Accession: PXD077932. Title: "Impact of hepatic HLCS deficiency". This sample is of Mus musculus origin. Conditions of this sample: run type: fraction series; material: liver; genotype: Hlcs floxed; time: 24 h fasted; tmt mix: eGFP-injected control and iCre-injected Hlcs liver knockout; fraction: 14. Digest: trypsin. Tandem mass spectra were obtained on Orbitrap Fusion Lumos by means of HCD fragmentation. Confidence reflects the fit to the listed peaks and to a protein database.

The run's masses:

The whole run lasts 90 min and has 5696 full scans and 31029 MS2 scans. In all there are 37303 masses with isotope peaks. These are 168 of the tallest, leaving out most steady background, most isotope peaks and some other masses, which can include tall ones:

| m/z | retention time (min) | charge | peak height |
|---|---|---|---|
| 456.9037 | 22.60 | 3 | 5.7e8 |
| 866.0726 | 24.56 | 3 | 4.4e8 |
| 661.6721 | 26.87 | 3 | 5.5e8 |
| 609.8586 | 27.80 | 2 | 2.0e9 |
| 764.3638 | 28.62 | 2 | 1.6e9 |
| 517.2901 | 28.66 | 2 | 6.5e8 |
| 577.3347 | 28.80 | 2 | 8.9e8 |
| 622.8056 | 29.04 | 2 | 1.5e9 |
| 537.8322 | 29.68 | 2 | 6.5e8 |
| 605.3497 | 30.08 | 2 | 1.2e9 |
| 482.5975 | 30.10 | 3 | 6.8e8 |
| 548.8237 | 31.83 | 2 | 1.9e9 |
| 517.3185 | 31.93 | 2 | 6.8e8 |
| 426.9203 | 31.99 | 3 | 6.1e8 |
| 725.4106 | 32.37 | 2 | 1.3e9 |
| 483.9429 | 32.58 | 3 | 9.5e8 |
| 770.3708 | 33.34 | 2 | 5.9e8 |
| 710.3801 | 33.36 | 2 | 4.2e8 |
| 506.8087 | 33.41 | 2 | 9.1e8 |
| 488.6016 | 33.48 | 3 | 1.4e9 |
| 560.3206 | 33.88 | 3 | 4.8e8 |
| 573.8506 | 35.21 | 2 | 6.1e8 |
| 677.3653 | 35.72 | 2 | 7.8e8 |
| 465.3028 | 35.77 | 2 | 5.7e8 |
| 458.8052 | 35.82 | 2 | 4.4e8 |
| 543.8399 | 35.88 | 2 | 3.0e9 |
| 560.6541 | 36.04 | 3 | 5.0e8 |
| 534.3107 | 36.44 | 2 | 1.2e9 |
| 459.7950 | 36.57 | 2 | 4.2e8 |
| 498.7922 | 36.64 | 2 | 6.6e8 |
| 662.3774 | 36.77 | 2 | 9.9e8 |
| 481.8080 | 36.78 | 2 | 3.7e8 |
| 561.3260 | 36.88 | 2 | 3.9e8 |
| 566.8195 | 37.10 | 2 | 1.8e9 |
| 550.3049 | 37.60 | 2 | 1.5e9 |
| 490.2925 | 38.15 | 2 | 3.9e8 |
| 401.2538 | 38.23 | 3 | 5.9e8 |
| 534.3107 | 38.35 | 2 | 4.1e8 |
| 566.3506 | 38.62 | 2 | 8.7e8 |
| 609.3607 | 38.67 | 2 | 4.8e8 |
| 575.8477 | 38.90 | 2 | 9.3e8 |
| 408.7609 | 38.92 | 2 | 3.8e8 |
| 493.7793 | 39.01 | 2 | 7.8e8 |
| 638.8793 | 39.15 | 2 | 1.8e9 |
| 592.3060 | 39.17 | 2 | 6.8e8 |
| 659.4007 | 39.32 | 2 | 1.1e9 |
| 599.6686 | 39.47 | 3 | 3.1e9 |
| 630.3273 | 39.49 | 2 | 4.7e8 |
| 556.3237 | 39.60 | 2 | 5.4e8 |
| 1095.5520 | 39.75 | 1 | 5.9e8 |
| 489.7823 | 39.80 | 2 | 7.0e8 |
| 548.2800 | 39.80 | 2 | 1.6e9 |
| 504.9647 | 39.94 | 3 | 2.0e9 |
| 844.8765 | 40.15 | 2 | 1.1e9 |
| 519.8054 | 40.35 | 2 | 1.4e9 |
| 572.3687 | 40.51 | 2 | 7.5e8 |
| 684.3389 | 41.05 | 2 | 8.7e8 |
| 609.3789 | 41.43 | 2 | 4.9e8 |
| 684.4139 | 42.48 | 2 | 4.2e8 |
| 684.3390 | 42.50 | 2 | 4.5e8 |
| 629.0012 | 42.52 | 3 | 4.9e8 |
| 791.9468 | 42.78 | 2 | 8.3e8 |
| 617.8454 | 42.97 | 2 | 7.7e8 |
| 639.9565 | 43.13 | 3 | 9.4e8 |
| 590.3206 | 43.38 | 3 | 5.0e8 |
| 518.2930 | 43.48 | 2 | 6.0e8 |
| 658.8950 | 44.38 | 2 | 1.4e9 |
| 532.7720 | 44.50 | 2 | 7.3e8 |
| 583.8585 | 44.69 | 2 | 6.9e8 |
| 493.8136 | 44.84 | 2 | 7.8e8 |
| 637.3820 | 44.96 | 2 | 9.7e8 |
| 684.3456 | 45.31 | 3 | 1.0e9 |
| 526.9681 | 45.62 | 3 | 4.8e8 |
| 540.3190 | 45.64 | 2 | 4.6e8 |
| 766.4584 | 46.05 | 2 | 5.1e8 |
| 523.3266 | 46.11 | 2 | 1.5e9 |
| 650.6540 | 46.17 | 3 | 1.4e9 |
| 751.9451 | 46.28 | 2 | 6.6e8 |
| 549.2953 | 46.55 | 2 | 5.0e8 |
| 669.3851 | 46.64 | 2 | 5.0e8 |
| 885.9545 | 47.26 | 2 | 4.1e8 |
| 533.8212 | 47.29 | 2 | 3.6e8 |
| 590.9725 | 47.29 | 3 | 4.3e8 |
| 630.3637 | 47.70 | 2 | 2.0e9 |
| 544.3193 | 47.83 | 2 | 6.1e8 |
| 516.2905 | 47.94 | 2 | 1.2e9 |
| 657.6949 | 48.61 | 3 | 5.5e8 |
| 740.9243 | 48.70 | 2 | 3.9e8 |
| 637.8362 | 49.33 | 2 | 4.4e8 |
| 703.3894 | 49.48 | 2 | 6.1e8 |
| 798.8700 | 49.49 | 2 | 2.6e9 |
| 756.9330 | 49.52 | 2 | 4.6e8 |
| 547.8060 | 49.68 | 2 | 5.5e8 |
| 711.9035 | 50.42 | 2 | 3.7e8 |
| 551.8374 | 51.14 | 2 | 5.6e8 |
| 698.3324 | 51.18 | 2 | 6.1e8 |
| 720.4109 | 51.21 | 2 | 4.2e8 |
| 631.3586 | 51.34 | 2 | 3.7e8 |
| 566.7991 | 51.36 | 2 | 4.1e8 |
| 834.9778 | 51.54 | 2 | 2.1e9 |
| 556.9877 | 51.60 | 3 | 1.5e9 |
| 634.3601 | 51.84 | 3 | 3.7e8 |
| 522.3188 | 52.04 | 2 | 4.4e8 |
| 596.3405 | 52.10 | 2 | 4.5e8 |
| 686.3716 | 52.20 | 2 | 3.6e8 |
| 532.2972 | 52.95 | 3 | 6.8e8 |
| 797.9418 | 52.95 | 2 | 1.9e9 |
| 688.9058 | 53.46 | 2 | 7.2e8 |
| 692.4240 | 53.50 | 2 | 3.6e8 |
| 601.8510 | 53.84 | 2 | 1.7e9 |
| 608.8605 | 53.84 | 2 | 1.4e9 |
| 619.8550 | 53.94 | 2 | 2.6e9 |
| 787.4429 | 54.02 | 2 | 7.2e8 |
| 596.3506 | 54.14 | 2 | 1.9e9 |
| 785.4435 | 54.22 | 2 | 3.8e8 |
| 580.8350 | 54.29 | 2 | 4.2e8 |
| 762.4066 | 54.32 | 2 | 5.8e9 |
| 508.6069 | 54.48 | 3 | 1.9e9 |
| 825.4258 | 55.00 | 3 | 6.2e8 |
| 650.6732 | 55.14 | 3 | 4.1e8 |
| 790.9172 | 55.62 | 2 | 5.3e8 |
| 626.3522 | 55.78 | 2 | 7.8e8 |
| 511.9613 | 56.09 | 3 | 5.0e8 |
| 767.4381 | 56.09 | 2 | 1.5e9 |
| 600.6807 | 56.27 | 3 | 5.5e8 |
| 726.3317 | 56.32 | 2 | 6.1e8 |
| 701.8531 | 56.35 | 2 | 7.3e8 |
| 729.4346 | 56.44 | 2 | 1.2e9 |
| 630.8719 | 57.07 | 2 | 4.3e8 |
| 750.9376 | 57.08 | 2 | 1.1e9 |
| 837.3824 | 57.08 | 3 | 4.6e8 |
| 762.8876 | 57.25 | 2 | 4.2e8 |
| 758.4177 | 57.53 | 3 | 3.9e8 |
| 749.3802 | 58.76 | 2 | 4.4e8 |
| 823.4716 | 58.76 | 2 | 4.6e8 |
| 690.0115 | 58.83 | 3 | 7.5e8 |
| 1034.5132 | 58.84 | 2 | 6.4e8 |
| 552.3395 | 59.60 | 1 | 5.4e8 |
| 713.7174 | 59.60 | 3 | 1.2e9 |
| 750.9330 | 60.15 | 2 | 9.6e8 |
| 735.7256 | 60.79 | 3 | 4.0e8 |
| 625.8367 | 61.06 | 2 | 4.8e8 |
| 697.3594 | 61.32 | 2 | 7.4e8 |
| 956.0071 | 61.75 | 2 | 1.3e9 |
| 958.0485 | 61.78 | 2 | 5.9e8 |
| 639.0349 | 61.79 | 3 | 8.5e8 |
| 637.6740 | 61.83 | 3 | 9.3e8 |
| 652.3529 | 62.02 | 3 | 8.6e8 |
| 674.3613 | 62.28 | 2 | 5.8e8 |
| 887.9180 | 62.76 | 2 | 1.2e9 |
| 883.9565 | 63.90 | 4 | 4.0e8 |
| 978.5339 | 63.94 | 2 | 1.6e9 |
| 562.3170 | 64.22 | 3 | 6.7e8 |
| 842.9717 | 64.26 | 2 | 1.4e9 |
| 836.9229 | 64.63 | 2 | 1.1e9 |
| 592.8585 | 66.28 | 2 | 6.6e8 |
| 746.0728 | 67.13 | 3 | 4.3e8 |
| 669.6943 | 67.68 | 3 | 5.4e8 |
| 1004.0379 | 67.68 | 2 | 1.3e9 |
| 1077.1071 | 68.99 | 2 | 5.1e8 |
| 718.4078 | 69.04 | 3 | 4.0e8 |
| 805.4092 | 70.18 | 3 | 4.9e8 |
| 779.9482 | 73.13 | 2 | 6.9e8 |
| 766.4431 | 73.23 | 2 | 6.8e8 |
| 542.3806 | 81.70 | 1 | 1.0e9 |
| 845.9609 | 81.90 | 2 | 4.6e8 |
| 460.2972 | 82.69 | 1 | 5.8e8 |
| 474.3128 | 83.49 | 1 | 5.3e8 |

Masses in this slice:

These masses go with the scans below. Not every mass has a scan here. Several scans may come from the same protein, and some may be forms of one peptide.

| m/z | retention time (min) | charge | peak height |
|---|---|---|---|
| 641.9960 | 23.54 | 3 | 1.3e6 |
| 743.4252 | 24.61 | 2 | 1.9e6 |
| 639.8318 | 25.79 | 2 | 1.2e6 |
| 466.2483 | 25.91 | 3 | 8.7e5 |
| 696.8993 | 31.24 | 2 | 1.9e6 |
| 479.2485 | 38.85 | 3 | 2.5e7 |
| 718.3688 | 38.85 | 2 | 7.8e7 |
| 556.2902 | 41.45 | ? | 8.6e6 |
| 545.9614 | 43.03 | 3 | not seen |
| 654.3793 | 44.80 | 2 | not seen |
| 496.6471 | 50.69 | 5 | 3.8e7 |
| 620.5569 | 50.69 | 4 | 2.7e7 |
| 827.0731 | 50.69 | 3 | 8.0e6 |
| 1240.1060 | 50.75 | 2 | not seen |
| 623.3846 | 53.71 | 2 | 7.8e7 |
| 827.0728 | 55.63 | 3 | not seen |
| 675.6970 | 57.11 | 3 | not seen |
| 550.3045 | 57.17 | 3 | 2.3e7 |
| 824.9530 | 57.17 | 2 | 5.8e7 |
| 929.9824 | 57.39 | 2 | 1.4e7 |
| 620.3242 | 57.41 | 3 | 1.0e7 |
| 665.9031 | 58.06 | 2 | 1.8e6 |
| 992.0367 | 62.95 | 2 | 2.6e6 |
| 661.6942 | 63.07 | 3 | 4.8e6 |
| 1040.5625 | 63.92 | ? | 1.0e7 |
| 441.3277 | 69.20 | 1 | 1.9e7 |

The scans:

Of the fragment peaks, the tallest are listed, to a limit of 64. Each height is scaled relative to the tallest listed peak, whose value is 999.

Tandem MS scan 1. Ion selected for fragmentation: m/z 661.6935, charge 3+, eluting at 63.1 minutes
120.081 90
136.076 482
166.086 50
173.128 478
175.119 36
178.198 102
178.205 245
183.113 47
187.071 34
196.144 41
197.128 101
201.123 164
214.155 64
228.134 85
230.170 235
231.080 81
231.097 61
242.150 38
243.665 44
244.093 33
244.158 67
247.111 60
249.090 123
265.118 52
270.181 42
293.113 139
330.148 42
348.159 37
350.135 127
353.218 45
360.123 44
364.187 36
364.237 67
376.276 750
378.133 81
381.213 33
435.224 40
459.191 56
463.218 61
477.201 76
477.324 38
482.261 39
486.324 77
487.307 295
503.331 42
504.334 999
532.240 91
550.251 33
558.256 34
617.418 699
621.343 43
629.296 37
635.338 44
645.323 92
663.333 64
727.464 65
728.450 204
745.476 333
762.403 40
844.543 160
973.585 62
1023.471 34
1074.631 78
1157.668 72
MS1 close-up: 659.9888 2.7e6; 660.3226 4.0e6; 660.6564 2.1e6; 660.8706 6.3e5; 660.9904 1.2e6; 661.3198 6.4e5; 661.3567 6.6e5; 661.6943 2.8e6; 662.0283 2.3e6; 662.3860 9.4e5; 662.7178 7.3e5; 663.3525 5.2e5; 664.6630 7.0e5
Proposed peptides: {"SLYEGLVM(+15.99)TEVQIQK(+229.16)": 0.99}
From: GrpE protein homolog 1, mitochondrial (Grpel1, Q99LP6)
Marked peaks:
mz,ion
376.276,y1
504.334,y2
617.418,y3
745.476,y4
844.543,y5
973.585,y6
1074.631,y7
201.123,b2
364.187,b3
550.251,b5
663.333,b6
762.403,b7
486.324,y2-H2O
487.307,y2-NH3
244.158,y2-NH3^2
727.464,y4-H2O
728.450,y4-NH3
1157.668,y8-CH4SO
183.113,b2-H2O
532.240,b5-H2O
645.323,b6-H2O
173.128,a2
635.338,a6
187.071,int(EG)
214.155,int(QI-CO)
228.134,int(VQ)
231.080,int(M(+15.99)T-H2O)
231.097,int(TE)
242.150,int(QI)
247.111,int(VM(+15.99))
249.090,int(M(+15.99)T)
265.118,int(YE-CO)
270.181,int(GLV)
293.113,int(YE)
330.148,int(VM(+15.99)T-H2O)
348.159,int(VM(+15.99)T)
350.135,int(YEG)
360.123,int(M(+15.99)TE-H2O)
378.133,int(M(+15.99)TE)
463.218,int(LYEG)
477.201,int(VM(+15.99)TE)
136.076,immonium Y
230.170,whole tag

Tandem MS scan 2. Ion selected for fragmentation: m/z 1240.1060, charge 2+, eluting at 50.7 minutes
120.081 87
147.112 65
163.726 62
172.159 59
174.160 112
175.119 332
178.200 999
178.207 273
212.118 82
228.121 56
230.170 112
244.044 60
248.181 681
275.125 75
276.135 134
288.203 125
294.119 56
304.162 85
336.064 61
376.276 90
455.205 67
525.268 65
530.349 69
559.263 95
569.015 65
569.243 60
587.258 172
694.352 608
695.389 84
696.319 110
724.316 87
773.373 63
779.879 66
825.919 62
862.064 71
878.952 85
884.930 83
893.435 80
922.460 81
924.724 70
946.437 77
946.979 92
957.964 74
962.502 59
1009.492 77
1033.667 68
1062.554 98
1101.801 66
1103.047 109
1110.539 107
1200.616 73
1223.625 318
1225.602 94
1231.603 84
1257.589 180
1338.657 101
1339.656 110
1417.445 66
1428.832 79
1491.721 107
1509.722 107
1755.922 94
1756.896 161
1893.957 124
Proposed peptides: {"(+229.16)-FQSSHHSTDITSLDQYVER": 0.90}
From: Endoplasmin (Hsp90b1, P08113)
Marked peaks:
mz,ion
175.119,y1
304.162,y2
694.352,y5
922.460,y7
1009.492,y8
1110.539,y9
1223.625,y10
1338.657,y11
893.435,b14^2
1509.722,y13-NH3
884.930,b14-NH3^2
1231.603,p-NH3^2
120.081,immonium F
230.170,whole tag
1339.656,y11 13C

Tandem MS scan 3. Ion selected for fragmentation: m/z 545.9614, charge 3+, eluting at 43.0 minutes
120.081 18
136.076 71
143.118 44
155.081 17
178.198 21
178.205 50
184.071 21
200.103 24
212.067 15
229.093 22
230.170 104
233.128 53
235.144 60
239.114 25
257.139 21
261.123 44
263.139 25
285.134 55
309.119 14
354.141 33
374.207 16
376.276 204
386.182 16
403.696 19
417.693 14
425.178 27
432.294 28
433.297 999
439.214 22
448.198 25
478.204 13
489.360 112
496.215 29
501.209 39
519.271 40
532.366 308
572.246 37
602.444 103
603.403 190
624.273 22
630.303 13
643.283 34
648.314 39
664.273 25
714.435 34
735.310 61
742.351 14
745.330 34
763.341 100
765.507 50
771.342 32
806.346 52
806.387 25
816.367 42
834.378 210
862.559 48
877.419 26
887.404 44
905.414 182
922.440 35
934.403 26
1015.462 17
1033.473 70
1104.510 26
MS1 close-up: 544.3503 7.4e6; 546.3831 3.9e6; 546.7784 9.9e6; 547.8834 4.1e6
Proposed peptides: {"VYFHTDAAQAVGK(+229.16)": 0.99}
From: Cysteine desulfurase (Nfs1, Q9Z1J3)
Marked peaks:
mz,ion
376.276,y1
433.297,y2
532.366,y3
603.403,y4
263.139,b2
648.314,b5
763.341,b6
834.378,b7
417.693,b7^2
905.414,b8
1033.473,b9
1104.510,b10
714.435,y5-NH3
630.303,b5-H2O
745.330,b6-H2O
816.367,b7-H2O
887.404,b8-H2O
1015.462,b9-H2O
235.144,a2
806.387,a7
877.419,a8
200.103,int(AQ)
239.114,int(HT)
257.139,int(FH-CO)
285.134,int(FH)
354.141,int(HTD)
386.182,int(FHT)
425.178,int(HTDA)
448.198,int(YFH)
501.209,int(FHTD)
120.081,immonium F
136.076,immonium Y
230.170,whole tag

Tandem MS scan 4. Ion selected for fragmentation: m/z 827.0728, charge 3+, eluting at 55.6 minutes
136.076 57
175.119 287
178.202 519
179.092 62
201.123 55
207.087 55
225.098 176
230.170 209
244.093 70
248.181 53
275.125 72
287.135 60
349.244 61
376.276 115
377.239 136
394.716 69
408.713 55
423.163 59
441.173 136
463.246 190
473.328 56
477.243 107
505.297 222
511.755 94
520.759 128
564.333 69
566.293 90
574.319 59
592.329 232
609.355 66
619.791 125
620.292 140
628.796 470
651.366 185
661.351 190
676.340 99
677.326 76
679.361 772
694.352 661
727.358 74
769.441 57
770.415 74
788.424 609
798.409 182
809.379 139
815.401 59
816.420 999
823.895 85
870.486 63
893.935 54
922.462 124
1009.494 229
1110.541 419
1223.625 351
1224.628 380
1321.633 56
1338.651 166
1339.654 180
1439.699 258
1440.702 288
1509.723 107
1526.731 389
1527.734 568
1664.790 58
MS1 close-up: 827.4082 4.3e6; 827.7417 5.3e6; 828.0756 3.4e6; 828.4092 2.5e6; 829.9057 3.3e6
The same neutral mass as scan 2, at another charge, but 5 min later. Recurring here: that scan's y1, y5, y7, y8, y9, y10 and y11.
Proposed peptides: {"(+229.16)-FQSSHHSTDITSLDQYVER": 0.99}
From: Endoplasmin (Hsp90b1, P08113)
Marked peaks:
mz,ion
175.119,y1
566.293,y4
694.352,y5
809.379,y6
922.462,y7
1009.494,y8
1110.541,y9
1223.625,y10
1338.651,y11
1439.699,y12
1526.731,y13
377.239,b1
505.297,b2
592.329,b3
679.361,b4
816.420,b5
408.713,b5^2
477.243,b6^2
520.759,b7^2
628.796,b9^2
287.135,y2-NH3
676.340,y5-H2O
677.326,y5-NH3
1321.633,y11-NH3
574.319,b3-H2O
661.351,b4-H2O
798.409,b5-H2O
511.755,b7-H2O^2
619.791,b9-H2O^2
349.244,a1
564.333,a3
651.366,a4
788.424,a5
201.123,int(SL)
207.087,int(SH-H2O)
225.098,int(SH)
244.093,int(DQ)
275.125,int(HH)
441.173,int(HSTD)
136.076,immonium Y
230.170,whole tag
620.292,b9-H2O^2 13C
1224.628,y10 13C
1339.654,y11 13C
1440.702,y12 13C
1527.734,y13 13C

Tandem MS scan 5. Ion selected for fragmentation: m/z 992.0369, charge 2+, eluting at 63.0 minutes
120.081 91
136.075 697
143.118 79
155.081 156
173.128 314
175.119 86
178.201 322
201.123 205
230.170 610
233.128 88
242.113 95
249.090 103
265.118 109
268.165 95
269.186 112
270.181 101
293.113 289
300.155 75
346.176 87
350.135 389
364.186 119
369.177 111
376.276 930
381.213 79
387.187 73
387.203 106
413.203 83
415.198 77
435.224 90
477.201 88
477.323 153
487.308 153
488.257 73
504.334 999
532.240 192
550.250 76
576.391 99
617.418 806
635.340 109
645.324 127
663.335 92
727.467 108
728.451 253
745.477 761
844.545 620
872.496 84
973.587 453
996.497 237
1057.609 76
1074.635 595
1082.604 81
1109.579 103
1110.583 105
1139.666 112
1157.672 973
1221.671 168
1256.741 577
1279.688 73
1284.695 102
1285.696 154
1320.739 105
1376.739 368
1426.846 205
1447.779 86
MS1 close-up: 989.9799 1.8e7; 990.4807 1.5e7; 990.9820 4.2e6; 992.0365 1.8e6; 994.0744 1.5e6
The same neutral mass as scan 1, in a different charge state and at about the same time. Shared peaks include that scan's b6, y1, y2, y3, y4, y5, y6 and y7.
Proposed peptides: {"SLYEGLVM(+15.99)TEVQIQK(+229.16)": 0.99}
From: GrpE protein homolog 1, mitochondrial (Grpel1, Q99LP6)
Marked peaks:
mz,ion
376.276,y1
504.334,y2
617.418,y3
745.477,y4
844.545,y5
973.587,y6
1074.635,y7
1221.671,y8
1320.739,y9
201.123,b2
364.186,b3
550.250,b5
663.335,b6
487.308,y2-NH3
727.467,y4-H2O
728.451,y4-NH3
1057.609,y7-NH3
1157.672,y8-CH4SO
1256.741,y9-CH4SO
1426.846,y11-CH4SO
346.176,b3-H2O
532.240,b5-H2O
645.324,b6-H2O
173.128,a2
635.340,a6
249.090,int(M(+15.99)T)
265.118,int(YE-CO)
270.181,int(GLV)
293.113,int(YE)
300.155,int(EGL)
350.135,int(YEG)
477.201,int(VM(+15.99)TE)
136.075,immonium Y
230.170,whole tag

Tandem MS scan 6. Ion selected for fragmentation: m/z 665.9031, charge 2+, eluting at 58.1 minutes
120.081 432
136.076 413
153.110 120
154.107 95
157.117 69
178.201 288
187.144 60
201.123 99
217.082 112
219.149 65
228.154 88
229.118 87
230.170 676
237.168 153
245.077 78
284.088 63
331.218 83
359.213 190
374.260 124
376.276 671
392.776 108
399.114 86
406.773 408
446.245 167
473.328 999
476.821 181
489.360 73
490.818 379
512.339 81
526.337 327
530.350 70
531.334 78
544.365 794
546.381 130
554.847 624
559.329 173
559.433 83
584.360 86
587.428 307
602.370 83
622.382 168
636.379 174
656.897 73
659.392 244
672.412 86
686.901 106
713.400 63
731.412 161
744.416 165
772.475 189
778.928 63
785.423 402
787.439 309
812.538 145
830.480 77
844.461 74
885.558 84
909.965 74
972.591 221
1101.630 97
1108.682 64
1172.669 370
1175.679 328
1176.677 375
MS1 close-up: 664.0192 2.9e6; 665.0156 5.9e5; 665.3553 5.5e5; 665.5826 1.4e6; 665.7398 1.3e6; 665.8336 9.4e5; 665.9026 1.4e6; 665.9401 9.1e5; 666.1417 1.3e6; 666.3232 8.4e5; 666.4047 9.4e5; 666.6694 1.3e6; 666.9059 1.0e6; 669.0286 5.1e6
Proposed peptides: {"(+229.16)-ESIAVPEK(+229.16)": 0.75, "(+229.16)-ESIAVEPK(+229.16)": 0.20}
The peaks leave doubt about the order of one residue pair.
From: Isoform 4 of Microtubule-actin cross-linking factor 1, isoforms 1/2/3/4 (Macf1, Q9QXZ0-4), if the peptide is right
Marked peaks, assuming the first:
mz,ion
376.276,y1
602.370,y3
772.475,y5
885.558,y6
972.591,y7
359.213,b1
446.245,b2
559.329,b3
584.360,y3-H2O
331.218,a1
531.334,a3
656.897,p-H2O^2
230.170,whole tag

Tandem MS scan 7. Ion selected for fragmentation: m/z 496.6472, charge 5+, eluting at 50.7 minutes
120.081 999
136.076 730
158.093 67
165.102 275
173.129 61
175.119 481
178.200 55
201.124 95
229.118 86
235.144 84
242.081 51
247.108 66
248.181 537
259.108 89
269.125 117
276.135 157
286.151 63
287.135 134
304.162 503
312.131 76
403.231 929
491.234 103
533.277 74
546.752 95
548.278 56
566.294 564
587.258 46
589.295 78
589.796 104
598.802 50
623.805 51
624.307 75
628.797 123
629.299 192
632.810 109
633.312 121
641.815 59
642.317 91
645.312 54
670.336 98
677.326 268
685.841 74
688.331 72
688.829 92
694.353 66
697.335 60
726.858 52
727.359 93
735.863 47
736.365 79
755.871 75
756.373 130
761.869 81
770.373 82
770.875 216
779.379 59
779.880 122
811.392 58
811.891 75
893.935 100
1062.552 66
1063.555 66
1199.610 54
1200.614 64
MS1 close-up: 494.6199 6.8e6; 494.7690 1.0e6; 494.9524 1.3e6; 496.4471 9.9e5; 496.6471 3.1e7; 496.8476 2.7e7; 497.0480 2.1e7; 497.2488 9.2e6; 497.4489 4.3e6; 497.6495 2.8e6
Same neutral mass as scan 2, in a different charge state and at about the same time. Shared peaks include that scan's y1, y2 and y5.
Proposed peptides: {"(+229.16)-FQSSHHSTDITSLDQYVER": 0.90}
From: Endoplasmin (Hsp90b1, P08113)
Marked peaks:
mz,ion
175.119,y1
304.162,y2
403.231,y3
566.294,y4
694.353,y5
628.797,b9^2
735.863,b11^2
779.379,b12^2
158.093,y1-NH3
286.151,y2-H2O
287.135,y2-NH3
548.278,y4-H2O
677.326,y5-NH3
726.858,b11-H2O^2
770.373,b12-H2O^2
173.129,int(SL-CO)
201.124,int(SL)
229.118,int(DI)
312.131,int(SSH)
120.081,immonium F
136.076,immonium Y
736.365,b11^2 13C

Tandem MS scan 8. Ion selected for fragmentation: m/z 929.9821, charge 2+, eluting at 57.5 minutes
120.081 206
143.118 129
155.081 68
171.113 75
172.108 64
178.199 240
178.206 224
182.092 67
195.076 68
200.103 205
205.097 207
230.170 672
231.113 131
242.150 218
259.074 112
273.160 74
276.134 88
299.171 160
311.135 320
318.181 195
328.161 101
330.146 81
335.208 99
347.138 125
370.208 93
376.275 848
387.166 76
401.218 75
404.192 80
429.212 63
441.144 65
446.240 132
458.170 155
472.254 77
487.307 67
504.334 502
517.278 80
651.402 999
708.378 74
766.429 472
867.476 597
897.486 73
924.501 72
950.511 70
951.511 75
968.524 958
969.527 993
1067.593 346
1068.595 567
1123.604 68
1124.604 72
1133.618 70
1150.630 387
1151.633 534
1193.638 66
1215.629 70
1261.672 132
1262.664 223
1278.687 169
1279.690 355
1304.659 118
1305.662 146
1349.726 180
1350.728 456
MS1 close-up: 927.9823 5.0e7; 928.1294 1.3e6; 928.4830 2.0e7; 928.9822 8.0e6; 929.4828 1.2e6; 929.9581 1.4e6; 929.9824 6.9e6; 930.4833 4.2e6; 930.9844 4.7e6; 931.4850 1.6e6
Proposed peptides: {"FGIQAQM(+15.99)VTTDFQK(+229.16)": 0.99}
From: Proteasome subunit beta type-3 (Psmb3, Q9R1P1)
Marked peaks:
mz,ion
376.275,y1
504.334,y2
651.402,y3
766.429,y4
867.476,y5
968.524,y6
1067.593,y7
205.097,b2
318.181,b3
446.240,b4
517.278,b5
487.307,y2-NH3
950.511,y6-H2O
1150.630,y8-CH4SO
1278.687,y9-CH4SO
1349.726,y10-CH4SO
429.212,b4-NH3
299.171,int(GIQ)
328.161,int(QAQ)
347.138,int(AQM(+15.99))
370.208,int(GIQA)
120.081,immonium F
230.170,whole tag
951.511,y6-H2O 13C
969.527,y6 13C
1151.633,y8-CH4SO 13C

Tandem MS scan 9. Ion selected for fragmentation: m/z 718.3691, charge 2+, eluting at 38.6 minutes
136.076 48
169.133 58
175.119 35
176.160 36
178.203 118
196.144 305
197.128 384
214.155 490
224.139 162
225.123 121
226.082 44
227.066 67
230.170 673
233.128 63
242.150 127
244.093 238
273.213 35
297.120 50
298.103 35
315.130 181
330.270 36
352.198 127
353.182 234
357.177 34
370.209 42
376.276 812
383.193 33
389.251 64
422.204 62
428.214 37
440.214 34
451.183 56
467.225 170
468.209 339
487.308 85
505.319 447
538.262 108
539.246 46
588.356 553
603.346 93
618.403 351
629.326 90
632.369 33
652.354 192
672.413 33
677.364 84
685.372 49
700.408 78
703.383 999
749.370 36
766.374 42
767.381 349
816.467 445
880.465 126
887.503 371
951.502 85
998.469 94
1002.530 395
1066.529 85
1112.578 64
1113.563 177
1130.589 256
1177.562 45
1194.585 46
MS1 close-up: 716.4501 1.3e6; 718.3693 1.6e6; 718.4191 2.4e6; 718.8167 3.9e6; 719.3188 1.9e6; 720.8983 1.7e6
Proposed peptides: {"QIQDAIDM(+15.99)EK(+229.16)": 0.99}
From: ATP synthase peripheral stalk subunit b, mitochondrial (Atp5pb, Q9CQQ7)
Marked peaks:
mz,ion
376.276,y1
505.319,y2
652.354,y3
767.381,y4
880.465,y5
951.502,y6
1066.529,y7
1194.585,y8
242.150,b2
370.209,b3
487.308,y2-H2O
588.356,y3-CH4SO
703.383,y4-CH4SO
749.370,y4-H2O
816.467,y5-CH4SO
887.503,y6-CH4SO
1002.530,y7-CH4SO
1130.589,y8-CH4SO
1177.562,y8-NH3
224.139,b2-H2O
225.123,b2-NH3
352.198,b3-H2O
353.182,b3-NH3
467.225,b4-H2O
468.209,b4-NH3
538.262,b5-H2O
539.246,b5-NH3
766.374,b7-H2O
214.155,a2
315.130,int(QDA)
357.177,int(IQD)
428.214,int(IQDA)
230.170,whole tag

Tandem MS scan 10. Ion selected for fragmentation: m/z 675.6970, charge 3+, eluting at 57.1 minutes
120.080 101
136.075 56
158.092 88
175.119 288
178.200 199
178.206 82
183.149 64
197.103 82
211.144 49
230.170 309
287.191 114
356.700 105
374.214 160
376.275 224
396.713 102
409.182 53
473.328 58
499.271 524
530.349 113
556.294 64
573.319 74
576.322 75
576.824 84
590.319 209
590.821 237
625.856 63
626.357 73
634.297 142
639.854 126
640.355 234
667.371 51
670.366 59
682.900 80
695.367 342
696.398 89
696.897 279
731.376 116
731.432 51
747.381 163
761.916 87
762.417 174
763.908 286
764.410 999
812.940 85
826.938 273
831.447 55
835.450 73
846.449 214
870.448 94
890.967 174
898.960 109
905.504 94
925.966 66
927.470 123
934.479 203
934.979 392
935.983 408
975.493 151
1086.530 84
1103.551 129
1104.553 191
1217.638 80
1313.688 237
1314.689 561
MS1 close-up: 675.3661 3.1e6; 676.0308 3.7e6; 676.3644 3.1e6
Proposed peptides: {"(+229.16)-GPDGRPLQEVIMEQAR": 0.99}
From: Complex I intermediate-associated protein 30, mitochondrial (Ndufaf1, Q9CWX2)
Marked peaks:
mz,ion
175.119,y1
374.214,y3
634.297,y5
747.381,y6
846.449,y7
975.493,y8
1103.551,y9
1313.688,y11
763.908,y13^2
287.191,b1
499.271,b3
556.294,b4
356.700,b5^2
590.319,b9^2
639.854,b10^2
696.398,b11^2
761.916,b12^2
158.092,y1-NH3
1086.530,y9-NH3
695.367,b5-NH3
396.713,b6-NH3^2
905.504,b7-NH3
230.170,whole tag
590.821,b9^2 13C

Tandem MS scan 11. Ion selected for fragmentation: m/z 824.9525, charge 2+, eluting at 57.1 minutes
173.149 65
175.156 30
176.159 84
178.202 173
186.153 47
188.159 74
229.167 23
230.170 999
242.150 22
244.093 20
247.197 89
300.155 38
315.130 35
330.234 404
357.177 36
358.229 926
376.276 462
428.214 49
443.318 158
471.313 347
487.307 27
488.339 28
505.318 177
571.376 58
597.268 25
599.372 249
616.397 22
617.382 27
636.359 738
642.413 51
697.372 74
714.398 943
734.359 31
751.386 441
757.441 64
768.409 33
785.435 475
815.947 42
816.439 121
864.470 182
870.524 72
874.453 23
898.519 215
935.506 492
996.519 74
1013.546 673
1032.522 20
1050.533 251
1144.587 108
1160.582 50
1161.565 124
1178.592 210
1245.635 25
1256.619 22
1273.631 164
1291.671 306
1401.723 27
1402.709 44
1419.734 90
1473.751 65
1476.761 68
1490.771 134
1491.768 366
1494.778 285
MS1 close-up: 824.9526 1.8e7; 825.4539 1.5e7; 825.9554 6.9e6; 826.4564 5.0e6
Proposed peptides: {"(+229.16)-QIQDAIDMEK(+229.16)": 0.99}
From: ATP synthase peripheral stalk subunit b, mitochondrial (Atp5pb, Q9CQQ7)
Marked peaks:
mz,ion
376.276,y1
505.318,y2
636.359,y3
751.386,y4
864.470,y5
935.506,y6
1050.533,y7
1178.592,y8
1291.671,y9
358.229,b1
471.313,b2
599.372,b3
714.398,b4
785.435,b5
898.519,b6
1013.546,b7
1144.587,b8
1273.631,b9
487.307,y2-H2O
734.359,y4-NH3
1032.522,y7-H2O
1160.582,y8-H2O
1161.565,y8-NH3
697.372,b4-NH3
768.409,b5-NH3
996.519,b7-NH3
330.234,a1
443.318,a2
571.376,a3
757.441,a5
870.524,a6
1245.635,a9
815.947,p-H2O^2
816.439,p-NH3^2
242.150,int(IQ)
244.093,int(QD)
300.155,int(DAI)
315.130,int(QDA)
357.177,int(IQD)
428.214,int(IQDA)
230.170,whole tag

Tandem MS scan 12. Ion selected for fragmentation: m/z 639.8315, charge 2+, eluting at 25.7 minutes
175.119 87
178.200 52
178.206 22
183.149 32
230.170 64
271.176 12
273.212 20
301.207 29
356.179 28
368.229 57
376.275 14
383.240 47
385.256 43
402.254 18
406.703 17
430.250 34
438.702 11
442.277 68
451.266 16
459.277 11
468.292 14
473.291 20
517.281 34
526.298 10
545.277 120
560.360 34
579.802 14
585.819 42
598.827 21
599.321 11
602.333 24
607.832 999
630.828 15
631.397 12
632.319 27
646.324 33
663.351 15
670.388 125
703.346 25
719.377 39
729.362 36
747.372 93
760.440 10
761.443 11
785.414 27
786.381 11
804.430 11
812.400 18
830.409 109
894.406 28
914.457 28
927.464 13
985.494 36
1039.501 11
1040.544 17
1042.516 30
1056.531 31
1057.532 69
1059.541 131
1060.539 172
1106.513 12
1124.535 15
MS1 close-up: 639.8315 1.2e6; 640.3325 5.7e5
Proposed peptides: {"(+229.16)-AEDTTM(+15.99)PIR": 0.99}
From: Heterochromatin protein 1-binding protein 3 (Hp1bp3, Q3TEA8)
Marked peaks:
mz,ion
175.119,y1
385.256,y3
301.207,b1
430.250,b2
545.277,b3
646.324,b4
747.372,b5
894.406,b6
271.176,y2-NH3
368.229,y3-NH3
468.292,y4-CH4SO
670.388,y6-CH4SO
785.414,y7-CH4SO
914.457,y8-CH4SO
729.362,b5-H2O
830.409,b6-CH4SO
927.464,b7-CH4SO
1040.544,b8-CH4SO
273.212,a1
402.254,a2
517.281,a3
719.377,a5
607.832,p-CH4SO^2
630.828,p-H2O^2
230.170,whole tag

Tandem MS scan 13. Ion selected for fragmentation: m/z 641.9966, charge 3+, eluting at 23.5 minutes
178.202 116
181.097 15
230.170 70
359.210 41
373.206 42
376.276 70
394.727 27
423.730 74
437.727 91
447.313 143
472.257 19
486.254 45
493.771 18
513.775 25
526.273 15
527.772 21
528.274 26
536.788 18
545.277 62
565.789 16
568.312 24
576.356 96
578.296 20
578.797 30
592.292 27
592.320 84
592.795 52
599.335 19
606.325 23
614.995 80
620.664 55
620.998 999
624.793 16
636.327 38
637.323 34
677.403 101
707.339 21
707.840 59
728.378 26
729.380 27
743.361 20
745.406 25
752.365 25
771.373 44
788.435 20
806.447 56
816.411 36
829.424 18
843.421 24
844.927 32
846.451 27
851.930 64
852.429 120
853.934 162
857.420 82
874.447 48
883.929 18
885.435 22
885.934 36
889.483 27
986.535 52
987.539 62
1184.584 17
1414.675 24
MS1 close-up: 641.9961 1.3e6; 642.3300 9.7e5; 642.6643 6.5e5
Proposed peptides: {"(+229.16)-ERTEEPM(+15.99)ETEAK(+229.16)": 0.99}
From: Chromodomain-helicase-DNA-binding protein 4 (Chd4, Q6PDQ2)
Marked peaks:
mz,ion
376.276,y1
447.313,y2
576.356,y3
677.403,y4
806.447,y5
359.210,b1
745.406,b4
373.206,b4^2
874.447,b5
437.727,b5^2
486.254,b6^2
788.435,y5-H2O
889.483,y6-CH4SO
986.535,y7-CH4SO
599.335,b3-NH3
728.378,b4-NH3
857.420,b5-NH3
846.451,a5
620.664,p-CH4SO^3
636.327,p-NH3^3
230.170,whole tag
987.539,y7-CH4SO 13C

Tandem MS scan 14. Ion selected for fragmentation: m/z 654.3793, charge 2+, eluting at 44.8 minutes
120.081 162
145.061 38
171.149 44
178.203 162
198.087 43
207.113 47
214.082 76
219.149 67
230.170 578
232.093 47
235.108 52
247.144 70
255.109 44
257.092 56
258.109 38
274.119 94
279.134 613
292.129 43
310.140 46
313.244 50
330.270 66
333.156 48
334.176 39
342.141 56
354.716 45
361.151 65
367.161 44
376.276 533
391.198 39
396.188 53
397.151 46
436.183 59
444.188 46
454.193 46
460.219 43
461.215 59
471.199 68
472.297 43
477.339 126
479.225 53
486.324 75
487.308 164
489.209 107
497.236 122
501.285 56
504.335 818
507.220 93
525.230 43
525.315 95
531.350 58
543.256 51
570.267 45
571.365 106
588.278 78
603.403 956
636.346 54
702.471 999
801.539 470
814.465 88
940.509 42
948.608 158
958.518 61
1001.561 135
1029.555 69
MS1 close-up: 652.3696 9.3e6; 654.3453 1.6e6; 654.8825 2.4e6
Proposed peptides: {"GASGSFVVVQK(+229.16)": 0.99}
From: Heterochromatin protein 1-binding protein 3 (Hp1bp3, Q3TEA8)
Marked peaks:
mz,ion
376.276,y1
504.335,y2
603.403,y3
702.471,y4
801.539,y5
948.608,y6
507.220,b6
486.324,y2-H2O
487.308,y2-NH3
198.087,b3-H2O
255.109,b4-H2O
342.141,b5-H2O
489.209,b6-H2O
588.278,b7-H2O
479.225,a6
145.061,int(SG)
207.113,int(SF-CO)
214.082,int(SGS-H2O)
219.149,int(FV-CO)
232.093,int(SGS)
235.108,int(SF)
247.144,int(FV)
274.119,int(GSF-H2O)
292.129,int(GSF)
334.176,int(SFV)
391.198,int(GSFV)
120.081,immonium F
230.170,whole tag

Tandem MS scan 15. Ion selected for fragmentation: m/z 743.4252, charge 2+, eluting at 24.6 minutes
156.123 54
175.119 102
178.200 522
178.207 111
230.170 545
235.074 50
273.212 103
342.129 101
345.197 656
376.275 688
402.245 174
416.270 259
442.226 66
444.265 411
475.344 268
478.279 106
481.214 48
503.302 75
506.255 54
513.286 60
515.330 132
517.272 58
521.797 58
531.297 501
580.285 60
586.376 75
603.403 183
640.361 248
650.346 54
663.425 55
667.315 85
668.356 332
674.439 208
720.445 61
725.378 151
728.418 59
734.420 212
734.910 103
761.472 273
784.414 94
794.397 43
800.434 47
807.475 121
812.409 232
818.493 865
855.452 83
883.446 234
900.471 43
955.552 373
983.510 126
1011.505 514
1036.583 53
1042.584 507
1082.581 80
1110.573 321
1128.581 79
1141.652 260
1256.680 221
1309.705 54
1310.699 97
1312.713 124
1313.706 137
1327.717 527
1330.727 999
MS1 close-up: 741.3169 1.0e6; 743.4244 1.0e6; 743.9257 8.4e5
Proposed peptides: {"(+229.16)-DVSHGSAQVK(+229.16)": 0.99}
From: Alpha globin 1 (Hba-a1, Q91VB8)
Marked peaks:
mz,ion
376.275,y1
475.344,y2
603.403,y3
674.439,y4
761.472,y5
818.493,y6
955.552,y7
478.279,y7^2
1042.584,y8
521.797,y8^2
1141.652,y9
345.197,b1
444.265,b2
531.297,b3
668.356,b4
725.378,b5
812.409,b6
883.446,b7
442.226,b7^2
1011.505,b8
506.255,b8^2
1110.573,b9
586.376,y3-NH3
513.286,b3-H2O
650.346,b4-H2O
794.397,b6-H2O
416.270,a2
503.302,a3
640.361,a4
784.414,a6
855.452,a7
983.510,a8
1082.581,a9
734.420,p-H2O^2
734.910,p-NH3^2
230.170,whole tag

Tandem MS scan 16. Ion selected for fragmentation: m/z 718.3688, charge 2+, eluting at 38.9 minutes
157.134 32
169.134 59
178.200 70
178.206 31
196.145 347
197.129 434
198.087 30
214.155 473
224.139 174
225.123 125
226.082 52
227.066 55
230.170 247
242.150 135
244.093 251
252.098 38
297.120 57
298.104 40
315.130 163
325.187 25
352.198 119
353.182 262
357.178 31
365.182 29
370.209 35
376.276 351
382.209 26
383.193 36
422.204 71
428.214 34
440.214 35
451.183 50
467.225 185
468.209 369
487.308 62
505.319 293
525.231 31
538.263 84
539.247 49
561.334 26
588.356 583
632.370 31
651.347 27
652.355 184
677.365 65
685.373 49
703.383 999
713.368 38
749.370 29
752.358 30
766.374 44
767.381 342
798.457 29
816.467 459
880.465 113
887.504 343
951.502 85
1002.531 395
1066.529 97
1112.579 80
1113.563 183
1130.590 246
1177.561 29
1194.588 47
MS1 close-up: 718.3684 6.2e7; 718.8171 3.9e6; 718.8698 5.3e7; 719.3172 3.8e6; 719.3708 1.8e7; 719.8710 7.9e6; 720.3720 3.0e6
The same precursor as scan 9 and at about the same time. Shared peaks include scan 9's y1, y2, y3, y4, y5, y6, y7 and y8.
Proposed peptides: {"QIQDAIDM(+15.99)EK(+229.16)": 0.99}
From: ATP synthase peripheral stalk subunit b, mitochondrial (Atp5pb, Q9CQQ7)
Marked peaks:
mz,ion
376.276,y1
505.319,y2
652.355,y3
767.381,y4
880.465,y5
951.502,y6
1066.529,y7
1194.588,y8
242.150,b2
370.209,b3
487.308,y2-H2O
588.356,y3-CH4SO
703.383,y4-CH4SO
749.370,y4-H2O
816.467,y5-CH4SO
887.504,y6-CH4SO
1002.531,y7-CH4SO
1130.590,y8-CH4SO
1177.561,y8-NH3
224.139,b2-H2O
225.123,b2-NH3
352.198,b3-H2O
353.182,b3-NH3
467.225,b4-H2O
468.209,b4-NH3
538.263,b5-H2O
539.247,b5-NH3
651.347,b6-H2O
766.374,b7-H2O
214.155,a2
315.130,int(QDA)
357.178,int(IQD)
428.214,int(IQDA)
230.170,whole tag

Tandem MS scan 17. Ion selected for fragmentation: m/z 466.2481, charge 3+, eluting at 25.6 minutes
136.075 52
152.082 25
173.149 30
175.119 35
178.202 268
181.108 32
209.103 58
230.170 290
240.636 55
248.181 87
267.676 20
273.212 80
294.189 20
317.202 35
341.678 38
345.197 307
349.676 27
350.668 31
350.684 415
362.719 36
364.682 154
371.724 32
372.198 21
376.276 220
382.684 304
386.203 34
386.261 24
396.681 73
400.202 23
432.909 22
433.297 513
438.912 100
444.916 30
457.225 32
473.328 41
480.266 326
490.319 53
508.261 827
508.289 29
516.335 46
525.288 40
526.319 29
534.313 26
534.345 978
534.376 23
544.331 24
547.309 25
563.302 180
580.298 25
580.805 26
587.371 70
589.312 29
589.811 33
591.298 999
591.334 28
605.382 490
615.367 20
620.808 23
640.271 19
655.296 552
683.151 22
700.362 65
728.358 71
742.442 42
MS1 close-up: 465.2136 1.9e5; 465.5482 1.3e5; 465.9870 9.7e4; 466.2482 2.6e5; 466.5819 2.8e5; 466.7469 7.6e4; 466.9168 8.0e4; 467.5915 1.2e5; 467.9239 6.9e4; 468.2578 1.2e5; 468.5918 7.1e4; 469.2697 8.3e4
Proposed peptides: {"(+229.16)-DYM(+15.99)HATGK(+229.16)": 0.99}
From: Nicotinamide/nicotinic acid mononucleotide adenylyltransferase 1 (Nmnat1, Q9EPA7)
Marked peaks:
mz,ion
376.276,y1
433.297,y2
534.345,y3
267.676,y3^2
605.382,y4
742.442,y5
371.724,y5^2
345.197,b1
508.261,b2
655.296,b3
396.681,b4^2
516.335,y3-H2O
587.371,y4-H2O
294.189,y4-H2O^2
362.719,y5-H2O^2
591.298,b3-CH4SO
728.358,b4-CH4SO
317.202,a1
480.266,a2
444.916,p-CH4SO^3
181.108,int(HA-CO)
209.103,int(HA)
136.075,immonium Y
230.170,whole tag

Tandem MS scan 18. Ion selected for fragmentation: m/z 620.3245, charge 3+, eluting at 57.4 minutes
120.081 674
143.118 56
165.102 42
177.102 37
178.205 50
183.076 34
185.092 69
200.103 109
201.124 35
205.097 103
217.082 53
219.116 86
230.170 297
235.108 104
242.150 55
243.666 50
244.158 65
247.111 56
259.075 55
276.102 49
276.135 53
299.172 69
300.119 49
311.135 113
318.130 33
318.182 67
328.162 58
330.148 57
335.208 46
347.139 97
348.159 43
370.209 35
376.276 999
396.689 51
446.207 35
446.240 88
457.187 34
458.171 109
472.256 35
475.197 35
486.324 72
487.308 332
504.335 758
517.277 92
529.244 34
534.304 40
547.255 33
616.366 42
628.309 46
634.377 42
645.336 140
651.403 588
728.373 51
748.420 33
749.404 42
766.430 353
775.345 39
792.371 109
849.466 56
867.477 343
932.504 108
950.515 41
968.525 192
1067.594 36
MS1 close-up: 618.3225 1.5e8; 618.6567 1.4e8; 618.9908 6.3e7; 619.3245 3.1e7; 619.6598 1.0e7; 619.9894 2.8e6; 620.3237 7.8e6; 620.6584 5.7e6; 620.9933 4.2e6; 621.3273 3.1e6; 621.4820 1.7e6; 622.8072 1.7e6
Same neutral mass as scan 8, in a different charge state and at about the same time. Shared peaks include scan 8's b5, y1, y2, y3, y4, y5, y6 and y7.
Proposed peptides: {"FGIQAQM(+15.99)VTTDFQK(+229.16)": 0.99}
From: Proteasome subunit beta type-3 (Psmb3, Q9R1P1)
Marked peaks:
mz,ion
376.276,y1
504.335,y2
651.403,y3
766.430,y4
867.477,y5
968.525,y6
1067.594,y7
534.304,y7^2
205.097,b2
318.182,b3
446.240,b4
517.277,b5
645.336,b6
792.371,b7
486.324,y2-H2O
487.308,y2-NH3
244.158,y2-NH3^2
634.377,y3-NH3
748.420,y4-H2O
749.404,y4-NH3
849.466,y5-H2O
950.515,y6-H2O
628.309,b6-NH3
728.373,b7-CH4SO
775.345,b7-NH3
177.102,a2
200.103,int(QA)
201.124,int(VT)
217.082,int(TD)
219.116,int(M(+15.99)V-CO)
242.150,int(IQ)
247.111,int(M(+15.99)V)
276.102,int(QM(+15.99))
276.135,int(FQ)
299.172,int(GIQ)
300.119,int(TTD-H2O)
318.130,int(TTD)
328.162,int(QAQ)
330.148,int(M(+15.99)VT-H2O)
347.139,int(AQM(+15.99))
348.159,int(M(+15.99)VT)
370.209,int(GIQA)
446.207,int(AQM(+15.99)V)
475.197,int(QAQM(+15.99))
120.081,immonium F
230.170,whole tag

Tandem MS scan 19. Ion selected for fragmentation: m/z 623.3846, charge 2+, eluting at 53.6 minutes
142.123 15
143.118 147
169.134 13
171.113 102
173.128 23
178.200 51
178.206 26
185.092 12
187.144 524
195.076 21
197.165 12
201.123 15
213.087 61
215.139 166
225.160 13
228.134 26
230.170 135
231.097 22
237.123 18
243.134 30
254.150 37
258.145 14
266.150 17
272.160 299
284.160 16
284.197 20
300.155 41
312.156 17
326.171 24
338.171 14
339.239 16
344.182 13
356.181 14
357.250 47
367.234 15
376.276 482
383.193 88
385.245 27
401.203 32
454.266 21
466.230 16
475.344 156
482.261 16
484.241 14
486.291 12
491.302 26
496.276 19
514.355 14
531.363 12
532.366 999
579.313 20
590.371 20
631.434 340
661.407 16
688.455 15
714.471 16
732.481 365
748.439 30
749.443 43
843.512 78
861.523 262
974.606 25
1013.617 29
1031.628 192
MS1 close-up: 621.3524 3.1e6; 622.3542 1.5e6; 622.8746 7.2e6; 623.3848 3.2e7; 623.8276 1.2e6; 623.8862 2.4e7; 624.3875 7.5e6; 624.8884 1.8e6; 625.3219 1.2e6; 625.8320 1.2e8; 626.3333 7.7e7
Proposed peptides: {"TIGLETVGVK(+229.16)": 0.99}
From: Thioredoxin reductase 1, cytoplasmic (Txnrd1, Q9JMH6)
Marked peaks:
mz,ion
376.276,y1
475.344,y2
532.366,y3
631.434,y4
732.481,y5
861.523,y6
974.606,y7
1031.628,y8
215.139,b2
272.160,b3
385.245,b4
514.355,y3-H2O
714.471,y5-H2O
843.512,y6-H2O
1013.617,y8-H2O
254.150,b3-H2O
367.234,b4-H2O
496.276,b5-H2O
187.144,a2
357.250,a4
143.118,int(IG-CO)
171.113,int(IG)
173.128,int(TV-CO)
201.123,int(TV)
213.087,int(ET-H2O)
231.097,int(ET)
243.134,int(LE)
258.145,int(TVG)
284.197,int(IGL)
300.155,int(GLE)
326.171,int(LET-H2O)
344.182,int(LET)
401.203,int(GLET)
230.170,whole tag

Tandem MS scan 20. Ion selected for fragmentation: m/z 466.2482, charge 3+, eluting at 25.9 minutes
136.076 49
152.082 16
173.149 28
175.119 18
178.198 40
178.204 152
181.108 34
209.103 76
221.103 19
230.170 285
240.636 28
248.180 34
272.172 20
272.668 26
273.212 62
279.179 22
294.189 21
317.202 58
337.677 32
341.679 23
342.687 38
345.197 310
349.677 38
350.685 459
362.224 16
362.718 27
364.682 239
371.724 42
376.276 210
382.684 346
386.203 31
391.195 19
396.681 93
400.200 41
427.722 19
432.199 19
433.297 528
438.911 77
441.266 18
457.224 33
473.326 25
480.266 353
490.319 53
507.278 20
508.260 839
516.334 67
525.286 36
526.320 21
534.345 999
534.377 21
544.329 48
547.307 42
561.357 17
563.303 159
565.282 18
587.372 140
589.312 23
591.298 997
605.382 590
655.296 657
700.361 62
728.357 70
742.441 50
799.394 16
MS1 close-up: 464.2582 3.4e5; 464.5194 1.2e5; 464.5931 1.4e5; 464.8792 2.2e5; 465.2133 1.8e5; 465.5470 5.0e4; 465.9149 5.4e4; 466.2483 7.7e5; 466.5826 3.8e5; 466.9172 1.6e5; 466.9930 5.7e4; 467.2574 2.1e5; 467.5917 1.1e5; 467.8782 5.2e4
Same precursor as scan 17 and at about the same time. The peaks in common include scan 17's b3, b4^2, y1, y2, y3, y4, y5 and y5^2.
Proposed peptides: {"(+229.16)-DYM(+15.99)HATGK(+229.16)": 0.99}
From: Nicotinamide/nicotinic acid mononucleotide adenylyltransferase 1 (Nmnat1, Q9EPA7)
Marked peaks:
mz,ion
376.276,y1
433.297,y2
534.345,y3
605.382,y4
742.441,y5
371.724,y5^2
345.197,b1
508.260,b2
655.296,b3
396.681,b4^2
432.199,b5^2
516.334,y3-H2O
587.372,y4-H2O
294.189,y4-H2O^2
362.718,y5-H2O^2
591.298,b3-CH4SO
728.357,b4-CH4SO
799.394,b5-CH4SO
317.202,a1
480.266,a2
181.108,int(HA-CO)
209.103,int(HA)
136.076,immonium Y
230.170,whole tag

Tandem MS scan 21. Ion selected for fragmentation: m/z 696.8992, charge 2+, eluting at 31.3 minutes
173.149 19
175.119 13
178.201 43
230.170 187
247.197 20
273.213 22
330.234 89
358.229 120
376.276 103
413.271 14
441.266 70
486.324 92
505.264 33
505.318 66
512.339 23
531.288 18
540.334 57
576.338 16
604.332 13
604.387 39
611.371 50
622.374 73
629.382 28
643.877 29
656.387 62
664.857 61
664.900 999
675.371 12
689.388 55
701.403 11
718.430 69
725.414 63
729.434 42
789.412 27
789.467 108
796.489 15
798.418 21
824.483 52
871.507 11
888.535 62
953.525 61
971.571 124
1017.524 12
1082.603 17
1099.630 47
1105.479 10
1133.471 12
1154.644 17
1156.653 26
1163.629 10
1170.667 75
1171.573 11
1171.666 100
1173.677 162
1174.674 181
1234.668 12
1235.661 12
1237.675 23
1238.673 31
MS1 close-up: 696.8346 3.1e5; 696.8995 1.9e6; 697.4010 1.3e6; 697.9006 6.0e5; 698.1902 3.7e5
Proposed peptides: {"(+229.16)-QM(+15.99)VANVEK(+229.16)": 0.99}
From: Vesicle transport through interaction with t-SNAREs homolog 1A (Vti1a, O89116)
Marked peaks:
mz,ion
376.276,y1
505.318,y2
604.387,y3
718.430,y4
789.467,y5
888.535,y6
358.229,b1
505.264,b2
604.332,b3
675.371,b4
789.412,b5
1017.524,b7
701.403,y4-NH3
871.507,y6-NH3
971.571,y7-CH4SO
441.266,b2-CH4SO
540.334,b3-CH4SO
611.371,b4-CH4SO
725.414,b5-CH4SO
824.483,b6-CH4SO
953.525,b7-CH4SO
330.234,a1
576.338,a3
664.900,p-CH4SO^2
230.170,whole tag

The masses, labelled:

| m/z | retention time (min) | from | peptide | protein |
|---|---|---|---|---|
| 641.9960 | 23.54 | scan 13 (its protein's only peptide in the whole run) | (+229.16)-ERTEEPM(+15.99)ETEAK(+229.16) | Chd4 (rests on one peptide) |
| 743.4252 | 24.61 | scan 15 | (+229.16)-DVSHGSAQVK(+229.16) | Hba-a1 |
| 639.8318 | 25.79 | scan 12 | (+229.16)-AEDTTM(+15.99)PIR | Hp1bp3 |
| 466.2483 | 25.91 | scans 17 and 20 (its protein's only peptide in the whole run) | (+229.16)-DYM(+15.99)HATGK(+229.16) | Nmnat1 (rests on one peptide) |
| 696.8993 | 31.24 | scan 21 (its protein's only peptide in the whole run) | (+229.16)-QM(+15.99)VANVEK(+229.16) | Vti1a (rests on one peptide) |
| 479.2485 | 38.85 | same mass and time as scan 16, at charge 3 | QIQDAIDM(+15.99)EK(+229.16) | Atp5pb |
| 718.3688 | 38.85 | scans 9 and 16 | QIQDAIDM(+15.99)EK(+229.16) | Atp5pb |
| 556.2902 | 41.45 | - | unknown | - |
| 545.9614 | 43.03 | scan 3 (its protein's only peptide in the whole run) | VYFHTDAAQAVGK(+229.16) | Nfs1 (rests on one peptide) |
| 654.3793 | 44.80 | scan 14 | GASGSFVVVQK(+229.16) | Hp1bp3 |
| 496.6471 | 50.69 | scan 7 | (+229.16)-FQSSHHSTDITSLDQYVER | Hsp90b1 |
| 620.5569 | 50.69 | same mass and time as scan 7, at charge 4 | (+229.16)-FQSSHHSTDITSLDQYVER | Hsp90b1 |
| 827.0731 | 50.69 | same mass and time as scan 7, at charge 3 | (+229.16)-FQSSHHSTDITSLDQYVER | Hsp90b1 |
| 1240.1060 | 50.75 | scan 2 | (+229.16)-FQSSHHSTDITSLDQYVER | Hsp90b1 |
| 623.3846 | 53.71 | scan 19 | TIGLETVGVK(+229.16) | Txnrd1 |
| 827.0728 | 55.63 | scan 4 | (+229.16)-FQSSHHSTDITSLDQYVER | Hsp90b1 |
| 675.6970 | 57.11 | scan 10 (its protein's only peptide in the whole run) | (+229.16)-GPDGRPLQEVIMEQAR | Ndufaf1 (rests on one peptide) |
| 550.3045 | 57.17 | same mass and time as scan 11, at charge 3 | (+229.16)-QIQDAIDMEK(+229.16) | Atp5pb |
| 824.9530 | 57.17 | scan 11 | (+229.16)-QIQDAIDMEK(+229.16) | Atp5pb |
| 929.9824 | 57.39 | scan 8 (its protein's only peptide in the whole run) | FGIQAQM(+15.99)VTTDFQK(+229.16) | Psmb3 (rests on one peptide) |
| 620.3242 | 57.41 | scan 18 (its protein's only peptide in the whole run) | FGIQAQM(+15.99)VTTDFQK(+229.16) | Psmb3 (rests on one peptide) |
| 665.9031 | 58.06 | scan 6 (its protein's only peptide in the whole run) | (+229.16)-ESIAVPEK(+229.16) (uncertain) | Macf1, if the peptide is right (rests on one peptide) |
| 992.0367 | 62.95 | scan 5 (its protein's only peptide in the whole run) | SLYEGLVM(+15.99)TEVQIQK(+229.16) | Grpel1 (rests on one peptide) |
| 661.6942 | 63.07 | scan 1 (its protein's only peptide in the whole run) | SLYEGLVM(+15.99)TEVQIQK(+229.16) | Grpel1 (rests on one peptide) |
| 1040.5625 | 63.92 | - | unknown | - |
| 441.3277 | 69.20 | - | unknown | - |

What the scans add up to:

- Scans 12 and 14: 2 peptides of Heterochromatin protein 1-binding protein 3 (Hp1bp3, Q3TEA8). These scans cover residues 34-42 and 225-235 of its 554 residues.